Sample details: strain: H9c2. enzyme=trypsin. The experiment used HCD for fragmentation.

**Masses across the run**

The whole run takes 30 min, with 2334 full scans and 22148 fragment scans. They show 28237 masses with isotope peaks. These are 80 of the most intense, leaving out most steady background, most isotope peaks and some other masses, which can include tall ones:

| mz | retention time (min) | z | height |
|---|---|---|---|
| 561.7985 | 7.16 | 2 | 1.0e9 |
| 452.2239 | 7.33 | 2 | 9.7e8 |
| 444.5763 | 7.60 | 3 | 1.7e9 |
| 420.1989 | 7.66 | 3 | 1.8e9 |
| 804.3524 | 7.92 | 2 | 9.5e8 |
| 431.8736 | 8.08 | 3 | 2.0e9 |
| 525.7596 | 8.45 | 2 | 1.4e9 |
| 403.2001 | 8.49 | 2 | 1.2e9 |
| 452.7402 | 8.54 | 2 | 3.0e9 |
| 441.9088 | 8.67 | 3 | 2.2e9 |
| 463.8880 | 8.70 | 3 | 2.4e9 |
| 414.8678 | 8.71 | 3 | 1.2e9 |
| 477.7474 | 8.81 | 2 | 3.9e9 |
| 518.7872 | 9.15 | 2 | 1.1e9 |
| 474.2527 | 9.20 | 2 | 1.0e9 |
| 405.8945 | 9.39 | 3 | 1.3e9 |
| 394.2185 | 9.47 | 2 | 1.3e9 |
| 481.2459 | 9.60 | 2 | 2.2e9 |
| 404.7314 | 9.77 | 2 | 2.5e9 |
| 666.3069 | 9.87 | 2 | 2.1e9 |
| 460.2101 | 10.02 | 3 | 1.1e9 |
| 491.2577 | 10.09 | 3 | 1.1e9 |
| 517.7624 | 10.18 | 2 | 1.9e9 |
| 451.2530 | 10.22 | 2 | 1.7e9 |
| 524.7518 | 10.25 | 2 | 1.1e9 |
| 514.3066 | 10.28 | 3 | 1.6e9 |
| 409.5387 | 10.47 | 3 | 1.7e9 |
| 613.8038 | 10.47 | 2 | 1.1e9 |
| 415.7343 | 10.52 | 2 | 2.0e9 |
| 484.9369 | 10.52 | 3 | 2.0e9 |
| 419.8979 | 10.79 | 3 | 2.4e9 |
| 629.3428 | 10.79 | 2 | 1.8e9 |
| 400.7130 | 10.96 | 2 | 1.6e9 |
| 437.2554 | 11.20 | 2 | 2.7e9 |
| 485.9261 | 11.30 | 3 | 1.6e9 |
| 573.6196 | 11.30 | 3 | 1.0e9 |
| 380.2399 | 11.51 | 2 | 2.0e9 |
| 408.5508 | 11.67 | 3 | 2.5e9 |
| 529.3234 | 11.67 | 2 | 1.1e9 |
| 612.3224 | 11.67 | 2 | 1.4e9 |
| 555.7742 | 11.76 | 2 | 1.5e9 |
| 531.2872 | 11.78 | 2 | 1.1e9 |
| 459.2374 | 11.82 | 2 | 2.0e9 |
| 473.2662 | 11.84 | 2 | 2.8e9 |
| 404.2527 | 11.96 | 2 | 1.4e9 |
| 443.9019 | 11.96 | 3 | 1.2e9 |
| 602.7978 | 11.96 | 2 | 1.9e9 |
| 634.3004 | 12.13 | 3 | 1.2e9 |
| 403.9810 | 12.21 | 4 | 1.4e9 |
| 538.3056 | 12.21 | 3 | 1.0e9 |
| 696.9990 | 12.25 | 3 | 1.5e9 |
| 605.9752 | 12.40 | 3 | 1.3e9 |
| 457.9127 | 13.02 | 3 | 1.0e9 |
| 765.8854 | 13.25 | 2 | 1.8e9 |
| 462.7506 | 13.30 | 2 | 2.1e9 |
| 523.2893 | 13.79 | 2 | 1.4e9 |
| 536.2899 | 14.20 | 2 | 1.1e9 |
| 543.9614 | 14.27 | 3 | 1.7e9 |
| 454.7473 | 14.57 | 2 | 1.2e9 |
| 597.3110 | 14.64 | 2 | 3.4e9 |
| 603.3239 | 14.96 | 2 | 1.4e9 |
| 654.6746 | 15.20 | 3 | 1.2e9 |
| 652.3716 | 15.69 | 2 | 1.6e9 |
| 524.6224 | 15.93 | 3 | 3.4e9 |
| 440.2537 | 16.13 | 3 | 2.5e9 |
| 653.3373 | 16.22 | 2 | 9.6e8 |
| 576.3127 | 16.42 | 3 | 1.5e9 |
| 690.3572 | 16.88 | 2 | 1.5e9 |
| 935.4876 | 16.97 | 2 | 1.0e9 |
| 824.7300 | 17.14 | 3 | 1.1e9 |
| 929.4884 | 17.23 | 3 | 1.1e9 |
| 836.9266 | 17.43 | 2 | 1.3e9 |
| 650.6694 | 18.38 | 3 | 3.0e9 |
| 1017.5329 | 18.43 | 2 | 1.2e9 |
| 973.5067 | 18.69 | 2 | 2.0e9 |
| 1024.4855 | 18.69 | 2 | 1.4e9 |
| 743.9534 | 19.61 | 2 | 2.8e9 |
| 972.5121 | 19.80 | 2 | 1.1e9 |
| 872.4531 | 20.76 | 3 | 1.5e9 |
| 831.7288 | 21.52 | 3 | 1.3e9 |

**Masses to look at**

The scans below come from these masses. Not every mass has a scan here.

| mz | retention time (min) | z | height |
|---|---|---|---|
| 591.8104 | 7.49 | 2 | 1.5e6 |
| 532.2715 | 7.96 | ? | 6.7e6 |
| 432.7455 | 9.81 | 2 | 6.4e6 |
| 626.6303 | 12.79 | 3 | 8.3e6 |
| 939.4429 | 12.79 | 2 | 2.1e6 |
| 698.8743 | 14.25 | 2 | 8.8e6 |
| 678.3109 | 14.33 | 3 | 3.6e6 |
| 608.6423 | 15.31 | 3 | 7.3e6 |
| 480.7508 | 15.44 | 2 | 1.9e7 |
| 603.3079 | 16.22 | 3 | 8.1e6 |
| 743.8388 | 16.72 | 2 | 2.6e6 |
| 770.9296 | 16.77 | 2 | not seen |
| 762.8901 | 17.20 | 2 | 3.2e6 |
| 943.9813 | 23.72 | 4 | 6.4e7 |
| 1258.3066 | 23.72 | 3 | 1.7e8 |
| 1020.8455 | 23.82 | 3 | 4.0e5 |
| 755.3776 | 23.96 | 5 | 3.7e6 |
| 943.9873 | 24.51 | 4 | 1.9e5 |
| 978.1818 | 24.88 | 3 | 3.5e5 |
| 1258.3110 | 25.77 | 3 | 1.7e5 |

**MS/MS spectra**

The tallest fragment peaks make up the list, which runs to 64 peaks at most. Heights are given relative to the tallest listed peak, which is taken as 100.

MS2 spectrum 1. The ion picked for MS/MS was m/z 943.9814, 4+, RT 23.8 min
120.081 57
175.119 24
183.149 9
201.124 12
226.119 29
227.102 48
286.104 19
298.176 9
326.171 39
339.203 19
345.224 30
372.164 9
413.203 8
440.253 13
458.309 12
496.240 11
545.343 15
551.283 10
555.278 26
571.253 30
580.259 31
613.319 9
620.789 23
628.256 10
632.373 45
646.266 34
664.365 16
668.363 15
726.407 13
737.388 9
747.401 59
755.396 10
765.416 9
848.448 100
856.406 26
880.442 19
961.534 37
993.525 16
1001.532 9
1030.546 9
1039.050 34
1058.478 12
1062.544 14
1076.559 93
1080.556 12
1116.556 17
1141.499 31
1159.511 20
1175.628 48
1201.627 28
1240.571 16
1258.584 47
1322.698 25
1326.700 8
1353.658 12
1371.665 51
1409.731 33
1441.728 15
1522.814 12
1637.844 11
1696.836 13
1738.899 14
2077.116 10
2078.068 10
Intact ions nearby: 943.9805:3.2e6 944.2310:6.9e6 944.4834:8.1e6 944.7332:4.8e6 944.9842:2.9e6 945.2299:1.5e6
Proposed peptide: DDKESAPISDTVIPEVPQLTDLSFVDITDSSIGLR
Confidence: secure
Next best: -
Fragment assignments: y_8 848.448; y_10 1076.559; y_7 747.401; imm(F) 120.081; b_13 1371.665; internal-PE 227.102; y_11 1175.628; b_12 1258.584; y_6 632.373; internal-PEV 326.171; y_9 961.534; y_19++ 1039.050; b_6 646.266; y_13 1409.731; b_11++ 580.259; b_11-H2O 1141.499; b_11-H2O++ 571.253; y_3 345.224; internal-PQ 226.119; y_22++ 1201.627; internal-PQLTD 555.278; b_8 856.406; y_12 1322.698; y_1 175.119; b_12-H2O++ 620.789; b_11 1159.511; internal-PQL 339.203; internal-PEVPQL 664.365; b_12-H2O 1240.571; y_5 545.343; internal-PQLTDL 668.363; y_16 1738.899; internal-PQLT 440.253; b_16 1696.836; y_4 458.309; internal-IS 201.124; y_14 1522.814; b_13-H2O 1353.658; y_15 1637.844; b_6-H2O 628.256; internal-PEVPQ 551.283; b_7++ 372.164; internal-PIS 298.176; internal-PISDTV 613.319; internal-PISD 413.203

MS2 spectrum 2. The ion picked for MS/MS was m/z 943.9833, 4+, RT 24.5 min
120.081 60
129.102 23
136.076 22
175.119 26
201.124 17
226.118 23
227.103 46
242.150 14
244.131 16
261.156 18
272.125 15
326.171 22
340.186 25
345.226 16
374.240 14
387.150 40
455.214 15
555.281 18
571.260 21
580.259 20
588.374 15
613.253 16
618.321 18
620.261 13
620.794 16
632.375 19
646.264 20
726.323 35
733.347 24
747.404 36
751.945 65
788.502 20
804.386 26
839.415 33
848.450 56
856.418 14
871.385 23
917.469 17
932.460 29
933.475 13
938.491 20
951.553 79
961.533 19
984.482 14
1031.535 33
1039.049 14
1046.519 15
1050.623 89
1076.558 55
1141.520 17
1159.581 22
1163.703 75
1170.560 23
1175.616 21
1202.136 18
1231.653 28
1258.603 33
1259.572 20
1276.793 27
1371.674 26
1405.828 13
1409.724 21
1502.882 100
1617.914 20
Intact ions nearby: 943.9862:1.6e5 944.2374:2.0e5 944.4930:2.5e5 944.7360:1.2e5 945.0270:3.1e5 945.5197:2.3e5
The same precursor as scan 1. The peaks in common include that scan's y_6, y_7, y_8, y_9, y_10, y_11, y_13 and y_19++.
Proposed peptide: DDKESAPISDTVIPEVPQLTDLSFVDITDSSIGLR
Confidence: probable
Next best: -
Fragment assignments: imm(F) 120.081; y_8 848.450; y_10 1076.558; y_7 747.404; b_12 1258.603; b_13 1371.674; y_1 175.119; internal-IPE 340.186; internal-PEV 326.171; y_13 1409.724; b_11-H2O++ 571.260; y_11 1175.616; b_6 646.264; b_11++ 580.259; y_6 632.375; y_9 961.533; internal-PQLTD 555.281; y_17-H2O++ 917.469; b_11-H2O 1141.520; b_12-H2O++ 620.794; y_3 345.226; b_8 856.418; y_19++ 1039.049

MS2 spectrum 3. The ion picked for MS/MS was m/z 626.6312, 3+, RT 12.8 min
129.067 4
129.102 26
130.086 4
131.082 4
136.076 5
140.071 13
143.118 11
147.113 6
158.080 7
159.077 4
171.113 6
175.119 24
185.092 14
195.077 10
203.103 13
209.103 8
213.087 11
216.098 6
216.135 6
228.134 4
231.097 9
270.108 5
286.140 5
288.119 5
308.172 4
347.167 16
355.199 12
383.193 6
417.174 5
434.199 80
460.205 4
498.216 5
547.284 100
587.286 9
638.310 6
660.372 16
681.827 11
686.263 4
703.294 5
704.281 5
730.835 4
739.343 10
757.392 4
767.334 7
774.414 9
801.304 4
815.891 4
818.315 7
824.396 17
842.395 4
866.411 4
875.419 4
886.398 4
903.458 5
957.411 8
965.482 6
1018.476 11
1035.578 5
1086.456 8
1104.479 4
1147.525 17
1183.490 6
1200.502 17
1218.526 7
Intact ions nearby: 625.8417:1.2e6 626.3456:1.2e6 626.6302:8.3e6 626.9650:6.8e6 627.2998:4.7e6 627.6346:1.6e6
Proposed peptide: ETGLDSKEDENILSGDR
Confidence: secure
Next best: -
Fragment assignments: y_5 547.284; y_4 434.199; y_1 175.119; y_15++ 824.396; b_11-H2O 1200.502; y_10 1147.525; y_3 347.167; y_6 660.372; a_2 203.103; b_2-H2O 213.087; y_9 1018.476; y_12++ 681.827; internal-GL-CO 143.118; y_13++ 739.343; y_7 774.414; b_2 231.097; b_10-H2O 1086.456; b_9-H2O 957.411; b_11 1218.526; internal-GL 171.113; internal-SK 216.135; b_4-H2O 383.193; y_11++ 638.310; internal-GLD 286.140; b_5-H2O 498.216; y_8 903.458; b_3 288.119; y_4-NH3 417.174; b_3-H2O 270.108; y_16-NH3++ 866.411; internal-DSKE 460.205; y_7-NH3 757.392; internal-NI 228.134; b_10 1104.479; b_8-H2O 842.395; y_13-NH3++ 730.835; y_15-NH3++ 815.891; internal-TG 159.077; internal-TG-CO 131.082

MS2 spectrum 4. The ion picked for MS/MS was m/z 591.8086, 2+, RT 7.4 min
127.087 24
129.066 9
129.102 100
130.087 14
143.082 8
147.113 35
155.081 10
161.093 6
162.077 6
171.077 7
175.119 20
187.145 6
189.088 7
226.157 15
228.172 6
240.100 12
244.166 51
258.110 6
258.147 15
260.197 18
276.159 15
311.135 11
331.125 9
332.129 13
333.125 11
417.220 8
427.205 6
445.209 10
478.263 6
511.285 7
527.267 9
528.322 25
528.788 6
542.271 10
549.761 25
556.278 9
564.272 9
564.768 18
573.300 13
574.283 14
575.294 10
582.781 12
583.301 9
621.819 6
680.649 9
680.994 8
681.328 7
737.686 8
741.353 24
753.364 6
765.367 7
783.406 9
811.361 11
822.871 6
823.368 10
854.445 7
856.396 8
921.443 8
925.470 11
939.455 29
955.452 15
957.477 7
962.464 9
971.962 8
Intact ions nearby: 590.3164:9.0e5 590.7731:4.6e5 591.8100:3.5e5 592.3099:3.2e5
Proposed peptide: KPEGAGQVGDPK
Confidence: favoured
Next best: -
Fragment assignments: y_1-H2O 129.102; y_2 244.166; y_1 147.113; b_10 939.455; b_2 226.157; y_1-NH3 130.087; p-NH3++ 583.301; b_10-H2O 921.443

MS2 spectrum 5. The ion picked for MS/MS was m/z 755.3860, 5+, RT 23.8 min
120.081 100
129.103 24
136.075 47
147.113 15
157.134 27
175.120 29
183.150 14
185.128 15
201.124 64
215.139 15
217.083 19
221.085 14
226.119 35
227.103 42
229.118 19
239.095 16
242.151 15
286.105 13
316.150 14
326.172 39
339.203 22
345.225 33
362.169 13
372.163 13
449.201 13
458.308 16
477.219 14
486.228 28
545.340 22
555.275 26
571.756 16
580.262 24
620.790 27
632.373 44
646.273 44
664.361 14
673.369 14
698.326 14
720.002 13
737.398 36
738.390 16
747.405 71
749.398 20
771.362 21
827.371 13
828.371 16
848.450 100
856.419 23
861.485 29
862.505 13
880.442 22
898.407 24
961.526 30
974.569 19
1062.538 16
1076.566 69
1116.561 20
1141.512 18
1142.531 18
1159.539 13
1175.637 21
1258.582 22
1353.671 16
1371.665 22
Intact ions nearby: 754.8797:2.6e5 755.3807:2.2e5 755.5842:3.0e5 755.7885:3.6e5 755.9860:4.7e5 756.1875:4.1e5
Same neutral mass as scan 1, in a different charge state and at about the same time. The peaks in common include that scan's y_4, y_5, y_6, y_7, y_8, y_9, y_10 and y_11.
Proposed peptide: DDKESAPISDTVIPEVPQLTDLSFVDITDSSIGLR
Confidence: probable
Next best: -
Fragment assignments: y_8 848.450; imm(F) 120.081; y_7 747.405; y_10 1076.566; internal-IS 201.124; b_6 646.273; y_6 632.373; internal-PE 227.103; internal-PEV 326.172; internal-PQ 226.119; y_3 345.225; y_9 961.526; y_1 175.120; b_12-H2O++ 620.790; internal-PQLTD 555.275; b_11++ 580.262; b_8 856.419; y_5 545.340; b_12 1258.582; internal-PQL 339.203; b_13 1371.665; y_11 1175.637; internal-EV 229.118; internal-ES 217.083; b_11-H2O 1141.512; y_4 458.308; b_11-NH3++ 571.756; b_13-H2O 1353.671; internal-LT 215.139; internal-QL 242.151; internal-ISD 316.150; b_7++ 372.163; internal-SFVD 449.201

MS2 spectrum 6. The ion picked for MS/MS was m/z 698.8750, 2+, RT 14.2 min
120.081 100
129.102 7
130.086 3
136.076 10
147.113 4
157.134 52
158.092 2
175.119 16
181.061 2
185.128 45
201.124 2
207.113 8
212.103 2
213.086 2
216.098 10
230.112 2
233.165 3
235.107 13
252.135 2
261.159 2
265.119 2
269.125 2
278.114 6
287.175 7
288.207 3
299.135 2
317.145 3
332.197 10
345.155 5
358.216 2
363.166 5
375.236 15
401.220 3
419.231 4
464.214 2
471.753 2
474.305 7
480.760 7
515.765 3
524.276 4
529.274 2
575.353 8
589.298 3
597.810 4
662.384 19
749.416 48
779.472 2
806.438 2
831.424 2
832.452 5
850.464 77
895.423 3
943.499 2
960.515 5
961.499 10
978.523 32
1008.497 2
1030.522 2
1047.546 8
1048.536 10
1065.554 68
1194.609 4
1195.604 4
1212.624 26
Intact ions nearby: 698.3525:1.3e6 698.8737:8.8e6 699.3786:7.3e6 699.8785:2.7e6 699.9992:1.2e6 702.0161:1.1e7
Proposed peptide: ALFSQTSSTVSLR
Confidence: secure
Next best: -
Fragment assignments: imm(F) 120.081; y_8 850.464; y_10 1065.554; a_2 157.134; y_7 749.416; b_2 185.128; y_9 978.523; y_11 1212.624; y_6 662.384; y_1 175.119; y_3 375.236; internal-FS 235.107; b_3 332.197; y_9-NH3 961.499; y_10-NH3 1048.536; internal-SQ 216.098; internal-FS-CO 207.113; y_10-H2O 1047.546; y_5 575.353; y_9-H2O++ 480.760; y_4 474.305; y_8-H2O 832.452; y_9-H2O 960.515; internal-FSQ-H2O 345.155; internal-FSQ 363.166; y_10-H2O++ 524.276; b_4 419.231; y_11-NH3 1195.604; y_11-H2O 1194.609; y_11-H2O++ 597.810; internal-LF-CO 233.165; b_4-H2O 401.220; internal-SQT 317.145; internal-SQT-H2O 299.135; internal-QT-H2O 212.103; internal-LF 261.159; internal-FSQT 464.214; internal-TV 201.124; internal-QT 230.112; y_1-NH3 158.092; b_5-H2O 529.274

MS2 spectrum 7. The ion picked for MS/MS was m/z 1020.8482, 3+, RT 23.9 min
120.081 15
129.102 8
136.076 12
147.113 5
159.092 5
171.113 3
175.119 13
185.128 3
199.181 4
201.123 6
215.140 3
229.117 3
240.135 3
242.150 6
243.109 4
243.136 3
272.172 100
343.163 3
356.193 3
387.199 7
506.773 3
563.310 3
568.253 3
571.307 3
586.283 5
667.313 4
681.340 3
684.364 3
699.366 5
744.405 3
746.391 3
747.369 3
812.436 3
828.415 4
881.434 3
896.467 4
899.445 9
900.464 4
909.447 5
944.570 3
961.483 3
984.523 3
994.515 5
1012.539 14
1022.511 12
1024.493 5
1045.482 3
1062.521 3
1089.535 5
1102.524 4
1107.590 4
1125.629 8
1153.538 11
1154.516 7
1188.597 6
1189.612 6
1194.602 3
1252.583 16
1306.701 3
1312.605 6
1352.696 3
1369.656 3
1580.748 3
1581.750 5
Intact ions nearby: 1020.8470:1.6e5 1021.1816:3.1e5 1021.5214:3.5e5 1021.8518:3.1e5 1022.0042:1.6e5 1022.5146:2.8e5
Proposed peptide: EAQKELEALIQNLDNVVEDYM[Oxidation]LVDPR
Confidence: secure
Next best: -
Fragment assignments: y_2 272.172; y_10 1252.583; b_9 1012.539; y_1 175.119; imm(Y) 136.076; y_9 1153.538; b_8 899.445; b_10 1125.629; y_3 387.199; internal-LD-CO 201.123; internal-IQ 242.150; y_10-CH4SO 1188.597; b_9-H2O 994.515; y_8 1024.493; b_5 586.283; y_7 909.447; b_6 699.366; y_13 isotope 1581.750; internal-QN 243.109; b_16-NH3++ 896.467; b_7 828.415; b_10-H2O 1107.590; y_9-H2O++ 568.253; y_6 746.391; b_12++ 684.364; b_8-H2O 881.434; internal-IQN 356.193; internal-LD 229.117; internal-EL-CO 215.140; y_13 1580.748; internal-AL 185.128; internal-NLD 343.163; b_10++ 563.310; b_9++ 506.773; internal-EL 243.136

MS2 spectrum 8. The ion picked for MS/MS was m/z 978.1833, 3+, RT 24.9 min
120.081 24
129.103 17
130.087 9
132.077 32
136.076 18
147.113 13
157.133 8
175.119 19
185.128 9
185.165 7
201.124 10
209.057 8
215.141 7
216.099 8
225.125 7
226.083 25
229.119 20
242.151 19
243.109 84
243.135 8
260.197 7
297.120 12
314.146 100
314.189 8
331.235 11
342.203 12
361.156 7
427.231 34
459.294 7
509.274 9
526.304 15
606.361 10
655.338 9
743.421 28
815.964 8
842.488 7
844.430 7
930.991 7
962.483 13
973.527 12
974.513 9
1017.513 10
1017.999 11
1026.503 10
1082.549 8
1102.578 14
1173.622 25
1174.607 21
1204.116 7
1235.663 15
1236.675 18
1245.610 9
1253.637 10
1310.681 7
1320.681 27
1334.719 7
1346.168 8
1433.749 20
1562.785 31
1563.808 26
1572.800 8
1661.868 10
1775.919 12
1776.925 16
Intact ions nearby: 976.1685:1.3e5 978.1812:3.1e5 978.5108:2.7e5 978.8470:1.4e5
Proposed peptide: NQALVELLQM[Oxidation]NVELFAEMVHFQALK at M+1
Confidence: uncertain
Next best: NQALVELLQM[Oxidation]N[Deamidated]VELFAEMVHFQALK - outside chance; NQALVELLQ[Deamidated]M[Oxidation]NVELFAEMVHFQALK - outside chance
A deamidated peptide is hard to tell from a heavier isotope of the unmodified one.
Fragment assignments (best match): b_3 314.146; b_2 243.109; b_4 427.231; y_13 1562.785; y_6 743.421; y_11 1320.681; y_10 1173.622; b_2-NH3 226.083; imm(F) 120.081; y_12 1433.749; internal-VE 229.119; internal-LQ 242.151; y_1-H2O 129.103; y_15 isotope 1776.925; b_5 526.304; y_9 1102.578; y_1 147.113; b_3-NH3 297.120; internal-LVE 342.203; y_8 973.527; y_15 1775.919; y_3 331.235; y_14 1661.868; y_5 606.361; b_11-NH3 1253.637; internal-VE-CO 201.124; internal-AL 185.128; y_1-NH3 130.087; b_5-NH3 509.274; b_6 655.338; internal-EL 243.135; y_18++ 1082.549; internal-AL-CO 157.133; internal-EL-CO 215.141; internal-M[Oxidation]NV 361.156; y_2 260.197; y_7 842.488; internal-EL-H2O 225.125; y_4 459.294

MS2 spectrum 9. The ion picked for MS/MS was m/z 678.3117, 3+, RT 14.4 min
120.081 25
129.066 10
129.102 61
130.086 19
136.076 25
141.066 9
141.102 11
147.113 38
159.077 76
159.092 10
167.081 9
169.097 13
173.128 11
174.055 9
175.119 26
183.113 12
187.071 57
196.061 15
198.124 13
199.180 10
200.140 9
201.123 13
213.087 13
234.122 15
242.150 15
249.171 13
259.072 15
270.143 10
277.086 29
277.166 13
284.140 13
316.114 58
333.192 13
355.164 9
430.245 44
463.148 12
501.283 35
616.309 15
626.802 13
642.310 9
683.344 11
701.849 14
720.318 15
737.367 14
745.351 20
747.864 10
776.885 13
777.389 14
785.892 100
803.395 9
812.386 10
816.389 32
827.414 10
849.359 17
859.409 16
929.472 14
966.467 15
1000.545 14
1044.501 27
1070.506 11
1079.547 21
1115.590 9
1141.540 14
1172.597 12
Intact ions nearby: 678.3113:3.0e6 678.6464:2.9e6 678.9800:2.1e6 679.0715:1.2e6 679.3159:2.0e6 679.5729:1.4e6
Proposed peptide: DAEM[Oxidation]PATEKDLAEDAPWK
Confidence: secure
Next best: -
Fragment assignments: y_14++ 785.892; a_2 159.077; y_1-H2O 129.102; b_3 316.114; b_2 187.071; y_3 430.245; y_1 147.113; y_4 501.283; y_7 816.389; internal-EM[Oxidation] 277.086; y_9 1044.501; y_6 745.351; y_1-NH3 130.086; y_15++ 859.409; y_5 616.309; y_13++ 737.367; y_8 929.472; y_12++ 701.849; y_14-H2O++ isotope 777.389; y_2 333.192; y_14-H2O++ 776.885; internal-PA 169.097; internal-PW 284.140; b_4 463.148; y_10 1172.597; internal-PA-CO 141.102; internal-PAT 270.143; imm(W) 159.092; y_15-CH4SO++ 827.414; internal-PATEKD 642.310

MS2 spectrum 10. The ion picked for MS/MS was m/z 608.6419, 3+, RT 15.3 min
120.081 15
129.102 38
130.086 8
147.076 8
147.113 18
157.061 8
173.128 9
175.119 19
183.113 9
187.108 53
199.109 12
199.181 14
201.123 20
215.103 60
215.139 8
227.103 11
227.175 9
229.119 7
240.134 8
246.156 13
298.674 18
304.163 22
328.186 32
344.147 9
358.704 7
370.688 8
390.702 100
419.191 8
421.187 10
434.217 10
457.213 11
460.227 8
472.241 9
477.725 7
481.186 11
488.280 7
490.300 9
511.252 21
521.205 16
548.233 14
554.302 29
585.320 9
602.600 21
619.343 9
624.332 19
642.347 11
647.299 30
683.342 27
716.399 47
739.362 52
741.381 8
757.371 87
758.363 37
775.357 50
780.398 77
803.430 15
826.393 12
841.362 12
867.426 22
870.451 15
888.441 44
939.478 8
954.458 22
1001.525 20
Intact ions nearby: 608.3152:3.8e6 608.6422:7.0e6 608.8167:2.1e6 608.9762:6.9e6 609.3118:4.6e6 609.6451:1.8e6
Proposed peptide: EGVKDIDISSPEFM[Oxidation]IK
Confidence: secure
Next best: -
Fragment assignments: y_6++ 390.702; b_7 757.371; y_6 780.398; b_7-H2O 739.362; y_6-CH4SO 716.399; y_1-H2O 129.102; y_4 554.302; y_5 683.342; y_7 867.426; y_8 954.458; b_5-H2O 511.252; internal-IS 201.123; b_6-H2O 624.332; y_1 147.113; internal-PEFM[Oxidation] 521.205; b_8 870.451; y_7-CH4SO 803.430; imm(F) 120.081; b_4-NH3++ 199.109; b_6 642.347; internal-PE 227.103; y_7++ 434.217; internal-IS-H2O 183.113; internal-DID 344.147; internal-KDID 472.241; y_5-CH4SO 619.343; internal-IS-CO 173.128; y_4-CH4SO 490.300; y_1-NH3 130.086; b_9-H2O 939.478; y_6-CH4SO++ 358.704; internal-DI 229.119
Likely co-fragmented peptide: DVLLQVEDER (2+), giving y_1 175.119; b_2 215.103; y_2 304.163; b_3 328.186; y_3 419.191; y_4 548.233; y_5 647.299; y_6 775.357; y_7 888.441; y_8 1001.525

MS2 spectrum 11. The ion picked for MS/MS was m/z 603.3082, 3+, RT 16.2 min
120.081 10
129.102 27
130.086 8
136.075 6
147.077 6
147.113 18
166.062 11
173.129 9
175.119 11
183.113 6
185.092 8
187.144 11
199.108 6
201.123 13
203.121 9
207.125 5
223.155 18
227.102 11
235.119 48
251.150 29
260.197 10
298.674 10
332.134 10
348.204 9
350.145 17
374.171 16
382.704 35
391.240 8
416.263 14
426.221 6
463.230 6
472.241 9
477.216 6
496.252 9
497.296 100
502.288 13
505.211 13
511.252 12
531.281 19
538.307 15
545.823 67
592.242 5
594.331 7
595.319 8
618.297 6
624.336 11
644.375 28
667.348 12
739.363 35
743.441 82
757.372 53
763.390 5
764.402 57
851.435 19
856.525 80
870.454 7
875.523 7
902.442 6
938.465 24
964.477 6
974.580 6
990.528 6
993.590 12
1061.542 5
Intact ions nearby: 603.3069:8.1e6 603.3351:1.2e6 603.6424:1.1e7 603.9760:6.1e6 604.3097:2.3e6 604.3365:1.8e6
Relative to scan 10, the neutral mass is about 16.00 Da lighter. The peaks in common include scan 10's b_7, b_8 and y_1. Shifted by that mass, divided by the ion's charge: that scan's y_4 to 538.307, y_5 to 667.348, y_6 to 764.402, y_6++ to 382.704, y_7 to 851.435.
Proposed peptide: EGVKDIDISSPEFMIK
Confidence: secure
Next best: -
Fragment assignments: y_6 764.402; b_7 757.372; b_7-H2O 739.363; y_6++ 382.704; y_1-H2O 129.102; y_8 938.465; y_7 851.435; y_1 147.113; internal-PEF 374.171; y_4 538.307; internal-PEFM 505.211; b_5-H2O 511.252; y_5 667.348; b_6-H2O 624.336; y_2 260.197; imm(F) 120.081; internal-KDID 472.241; y_1-NH3 130.086; y_3 391.240; b_8 870.454; b_4-NH3++ 199.108; internal-PEFMI 618.297; y_7++ 426.221

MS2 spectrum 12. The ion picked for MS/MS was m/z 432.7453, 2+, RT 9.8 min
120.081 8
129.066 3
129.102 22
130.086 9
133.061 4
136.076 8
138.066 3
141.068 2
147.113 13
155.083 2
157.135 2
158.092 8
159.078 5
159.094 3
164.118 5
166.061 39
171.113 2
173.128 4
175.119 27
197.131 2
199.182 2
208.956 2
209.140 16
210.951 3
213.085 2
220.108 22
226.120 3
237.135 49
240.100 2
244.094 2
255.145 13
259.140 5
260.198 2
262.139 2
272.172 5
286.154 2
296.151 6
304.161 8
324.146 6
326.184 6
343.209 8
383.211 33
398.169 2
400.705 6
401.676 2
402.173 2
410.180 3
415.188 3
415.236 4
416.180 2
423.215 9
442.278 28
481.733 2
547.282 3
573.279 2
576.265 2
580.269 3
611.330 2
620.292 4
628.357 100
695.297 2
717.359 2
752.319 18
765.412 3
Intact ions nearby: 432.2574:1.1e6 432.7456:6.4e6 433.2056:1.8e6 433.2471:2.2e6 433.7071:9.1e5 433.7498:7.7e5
Proposed peptide: VHWVAPR
Confidence: secure
Next best: -
Fragment assignments: y_5 628.357; b_2 237.135; y_6++ 383.211; y_4 442.278; y_1 175.119; a_2 209.140; y_2-NH3 255.145; b_3 423.215; y_1-NH3 158.092; y_3 343.209; internal-HW-CO 296.151; internal-HW 324.146; y_3-NH3 326.184; y_2 272.172; imm(W) 159.094; y_6 765.412; y_5-NH3 611.330; internal-VA 171.113; internal-WV 286.154

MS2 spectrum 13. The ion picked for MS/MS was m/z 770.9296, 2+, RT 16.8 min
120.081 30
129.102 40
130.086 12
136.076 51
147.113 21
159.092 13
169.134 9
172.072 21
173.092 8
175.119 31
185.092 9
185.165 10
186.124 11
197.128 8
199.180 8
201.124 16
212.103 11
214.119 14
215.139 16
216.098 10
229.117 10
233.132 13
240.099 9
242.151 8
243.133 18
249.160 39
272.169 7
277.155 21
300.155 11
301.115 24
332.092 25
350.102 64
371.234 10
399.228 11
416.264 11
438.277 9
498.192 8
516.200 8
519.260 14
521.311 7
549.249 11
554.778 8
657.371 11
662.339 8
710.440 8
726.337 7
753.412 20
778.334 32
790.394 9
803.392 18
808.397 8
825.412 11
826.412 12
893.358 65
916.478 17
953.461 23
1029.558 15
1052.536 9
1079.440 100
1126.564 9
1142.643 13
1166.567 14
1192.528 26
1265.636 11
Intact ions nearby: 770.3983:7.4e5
Proposed peptide: LEGVILLGDQDVAAK
Confidence: secure
Next best: -
Fragment assignments: y_1-H2O 129.102; y_1 147.113; b_2 243.133; y_8 803.392; y_9 916.478; y_2-NH3 201.124; a_2 215.139; y_10 1029.558; y_11 1142.643; y_1-NH3 130.086; b_3 300.155; b_4 399.228; y_4-NH3 371.234

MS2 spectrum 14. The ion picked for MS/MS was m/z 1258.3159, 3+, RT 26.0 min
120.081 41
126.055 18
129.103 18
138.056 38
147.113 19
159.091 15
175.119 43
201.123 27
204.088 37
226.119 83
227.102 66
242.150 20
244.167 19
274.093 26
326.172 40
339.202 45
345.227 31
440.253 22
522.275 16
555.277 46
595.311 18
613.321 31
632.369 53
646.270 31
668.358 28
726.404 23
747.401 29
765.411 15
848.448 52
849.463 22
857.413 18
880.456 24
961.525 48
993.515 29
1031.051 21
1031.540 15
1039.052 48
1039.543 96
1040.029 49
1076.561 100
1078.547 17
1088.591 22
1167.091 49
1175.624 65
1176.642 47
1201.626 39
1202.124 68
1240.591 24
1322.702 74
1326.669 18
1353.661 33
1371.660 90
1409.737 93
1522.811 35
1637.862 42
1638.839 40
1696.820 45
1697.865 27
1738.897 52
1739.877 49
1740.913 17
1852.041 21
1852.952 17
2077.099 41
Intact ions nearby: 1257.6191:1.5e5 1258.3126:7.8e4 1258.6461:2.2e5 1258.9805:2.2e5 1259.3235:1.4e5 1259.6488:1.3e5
The same neutral mass as scan 2, at another charge, but 2 min later. Shared peaks include that scan's y_6, y_7, y_8, y_9, y_10, y_11, y_13 and y_19++.
Proposed peptide: DDKESAPISDTVIPEVPQLTDLSFVDITDSSIGLR
Confidence: probable
Next best: -
Fragment assignments: y_10 1076.561; y_13 1409.737; b_13 1371.660; internal-PQ 226.119; y_12 1322.702; y_22++ isotope 1202.124; internal-PE 227.102; y_11 1175.624; y_6 632.369; y_8 848.448; y_16 1738.897; y_9 961.525; y_19++ 1039.052; internal-PQLTD 555.277; internal-PQL 339.202; b_16 1696.820; y_1 175.119; y_15 1637.862; imm(F) 120.081; y_19 2077.099; internal-PEV 326.172; y_22++ 1201.626; y_14 1522.811; b_13-H2O 1353.661; internal-PISDTV 613.321; b_6 646.270; y_3 345.227; y_7 747.401; internal-IS 201.123; b_12-H2O 1240.591; internal-PQLT 440.253; y_20++ 1088.591; internal-QL 242.150

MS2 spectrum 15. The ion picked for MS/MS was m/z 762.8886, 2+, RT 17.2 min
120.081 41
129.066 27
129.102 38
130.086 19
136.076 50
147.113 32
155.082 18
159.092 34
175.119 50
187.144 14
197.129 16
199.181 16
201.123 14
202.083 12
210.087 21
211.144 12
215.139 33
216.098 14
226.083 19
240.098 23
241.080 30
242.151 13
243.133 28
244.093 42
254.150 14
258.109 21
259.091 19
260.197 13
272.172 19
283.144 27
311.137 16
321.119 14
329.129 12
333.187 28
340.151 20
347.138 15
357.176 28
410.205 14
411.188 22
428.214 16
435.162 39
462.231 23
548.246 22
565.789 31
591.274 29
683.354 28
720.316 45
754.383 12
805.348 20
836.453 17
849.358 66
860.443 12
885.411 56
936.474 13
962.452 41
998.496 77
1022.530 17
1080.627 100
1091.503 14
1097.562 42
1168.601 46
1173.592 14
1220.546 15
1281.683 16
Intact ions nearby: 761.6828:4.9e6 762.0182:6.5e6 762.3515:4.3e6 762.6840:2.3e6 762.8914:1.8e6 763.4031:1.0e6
Proposed peptide: QDIAVISDTYFPR
Confidence: secure
Next best: -
Fragment assignments: y_8 998.496; y_7 885.411; y_1 175.119; imm(Y) 136.076; y_10 1168.601; b_2 244.093; y_9 1097.562; imm(F) 120.081; b_3 357.176; y_5 683.354; b_4-NH3 411.188; b_3-NH3 340.151; b_2-H2O 226.083; y_2 272.172; b_4 428.214; y_11 1281.683; b_4-H2O 410.205; a_2 216.098

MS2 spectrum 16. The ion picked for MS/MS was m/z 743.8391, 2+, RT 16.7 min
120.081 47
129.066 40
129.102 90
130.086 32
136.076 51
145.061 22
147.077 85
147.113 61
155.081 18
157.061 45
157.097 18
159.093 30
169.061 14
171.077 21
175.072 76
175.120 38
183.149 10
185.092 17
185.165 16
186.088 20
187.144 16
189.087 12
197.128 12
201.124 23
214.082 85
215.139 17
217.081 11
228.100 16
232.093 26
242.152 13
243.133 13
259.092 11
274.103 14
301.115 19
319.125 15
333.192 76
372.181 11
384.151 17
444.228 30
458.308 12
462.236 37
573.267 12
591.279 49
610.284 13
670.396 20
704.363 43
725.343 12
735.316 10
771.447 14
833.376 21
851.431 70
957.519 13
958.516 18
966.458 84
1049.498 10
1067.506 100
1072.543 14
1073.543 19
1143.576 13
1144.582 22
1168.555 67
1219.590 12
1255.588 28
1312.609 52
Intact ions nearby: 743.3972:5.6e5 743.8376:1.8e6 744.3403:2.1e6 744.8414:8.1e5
Proposed peptide: SSGSTTDFLEEWK
Confidence: secure
Next best: -
Fragment assignments: y_8 1067.506; y_1-H2O 129.102; b_3-H2O 214.082; a_2 147.077; y_7 966.458; b_2 175.072; y_2 333.192; y_6 851.431; y_9 1168.555; y_1 147.113; y_11 1312.609; y_4 591.279; imm(F) 120.081; b_2-H2O 157.061; y_5 704.363; y_3 462.236; y_1-NH3 130.086; imm(W) 159.093; y_3-H2O 444.228; y_10 1255.588; b_3 232.093; internal-SG 145.061; internal-ST-H2O 171.077; b_4-H2O 301.115; internal-LE-CO 215.139; b_4 319.125; internal-LE 243.133; y_4-H2O 573.267; internal-ST 189.087; internal-EE 259.092; internal-TD 217.081; y_8-H2O 1049.498
Likely co-fragmented peptide: GVGQADWTPDLGLR (2+), giving b_2 157.097; y_1 175.120; y_4 458.308; y_8 957.519; y_9 1072.543; y_10 1143.576

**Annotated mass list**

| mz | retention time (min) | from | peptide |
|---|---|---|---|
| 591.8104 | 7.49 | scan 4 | KPEGAGQVGDPK (uncertain) |
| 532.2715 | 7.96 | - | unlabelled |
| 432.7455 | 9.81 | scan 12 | VHWVAPR |
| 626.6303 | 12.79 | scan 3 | ETGLDSKEDENILSGDR |
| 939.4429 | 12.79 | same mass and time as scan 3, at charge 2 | ETGLDSKEDENILSGDR |
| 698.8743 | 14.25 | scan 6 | ALFSQTSSTVSLR |
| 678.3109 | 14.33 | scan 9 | DAEM[Oxidation]PATEKDLAEDAPWK |
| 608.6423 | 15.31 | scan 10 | EGVKDIDISSPEFM[Oxidation]IK |
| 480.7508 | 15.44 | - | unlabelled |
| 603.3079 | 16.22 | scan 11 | EGVKDIDISSPEFMIK |
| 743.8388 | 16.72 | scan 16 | SSGSTTDFLEEWK |
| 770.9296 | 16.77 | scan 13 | LEGVILLGDQDVAAK |
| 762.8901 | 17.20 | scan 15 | QDIAVISDTYFPR |
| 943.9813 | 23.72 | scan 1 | DDKESAPISDTVIPEVPQLTDLSFVDITDSSIGLR |
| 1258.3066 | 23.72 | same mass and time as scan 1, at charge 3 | DDKESAPISDTVIPEVPQLTDLSFVDITDSSIGLR |
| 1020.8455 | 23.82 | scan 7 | EAQKELEALIQNLDNVVEDYM[Oxidation]LVDPR |
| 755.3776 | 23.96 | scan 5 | DDKESAPISDTVIPEVPQLTDLSFVDITDSSIGLR |
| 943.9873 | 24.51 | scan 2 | DDKESAPISDTVIPEVPQLTDLSFVDITDSSIGLR |
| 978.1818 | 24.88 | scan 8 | NQALVELLQM[Oxidation]NVELFAEMVHFQALK at M+1 (uncertain) |
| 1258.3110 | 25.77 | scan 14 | DDKESAPISDTVIPEVPQLTDLSFVDITDSSIGLR |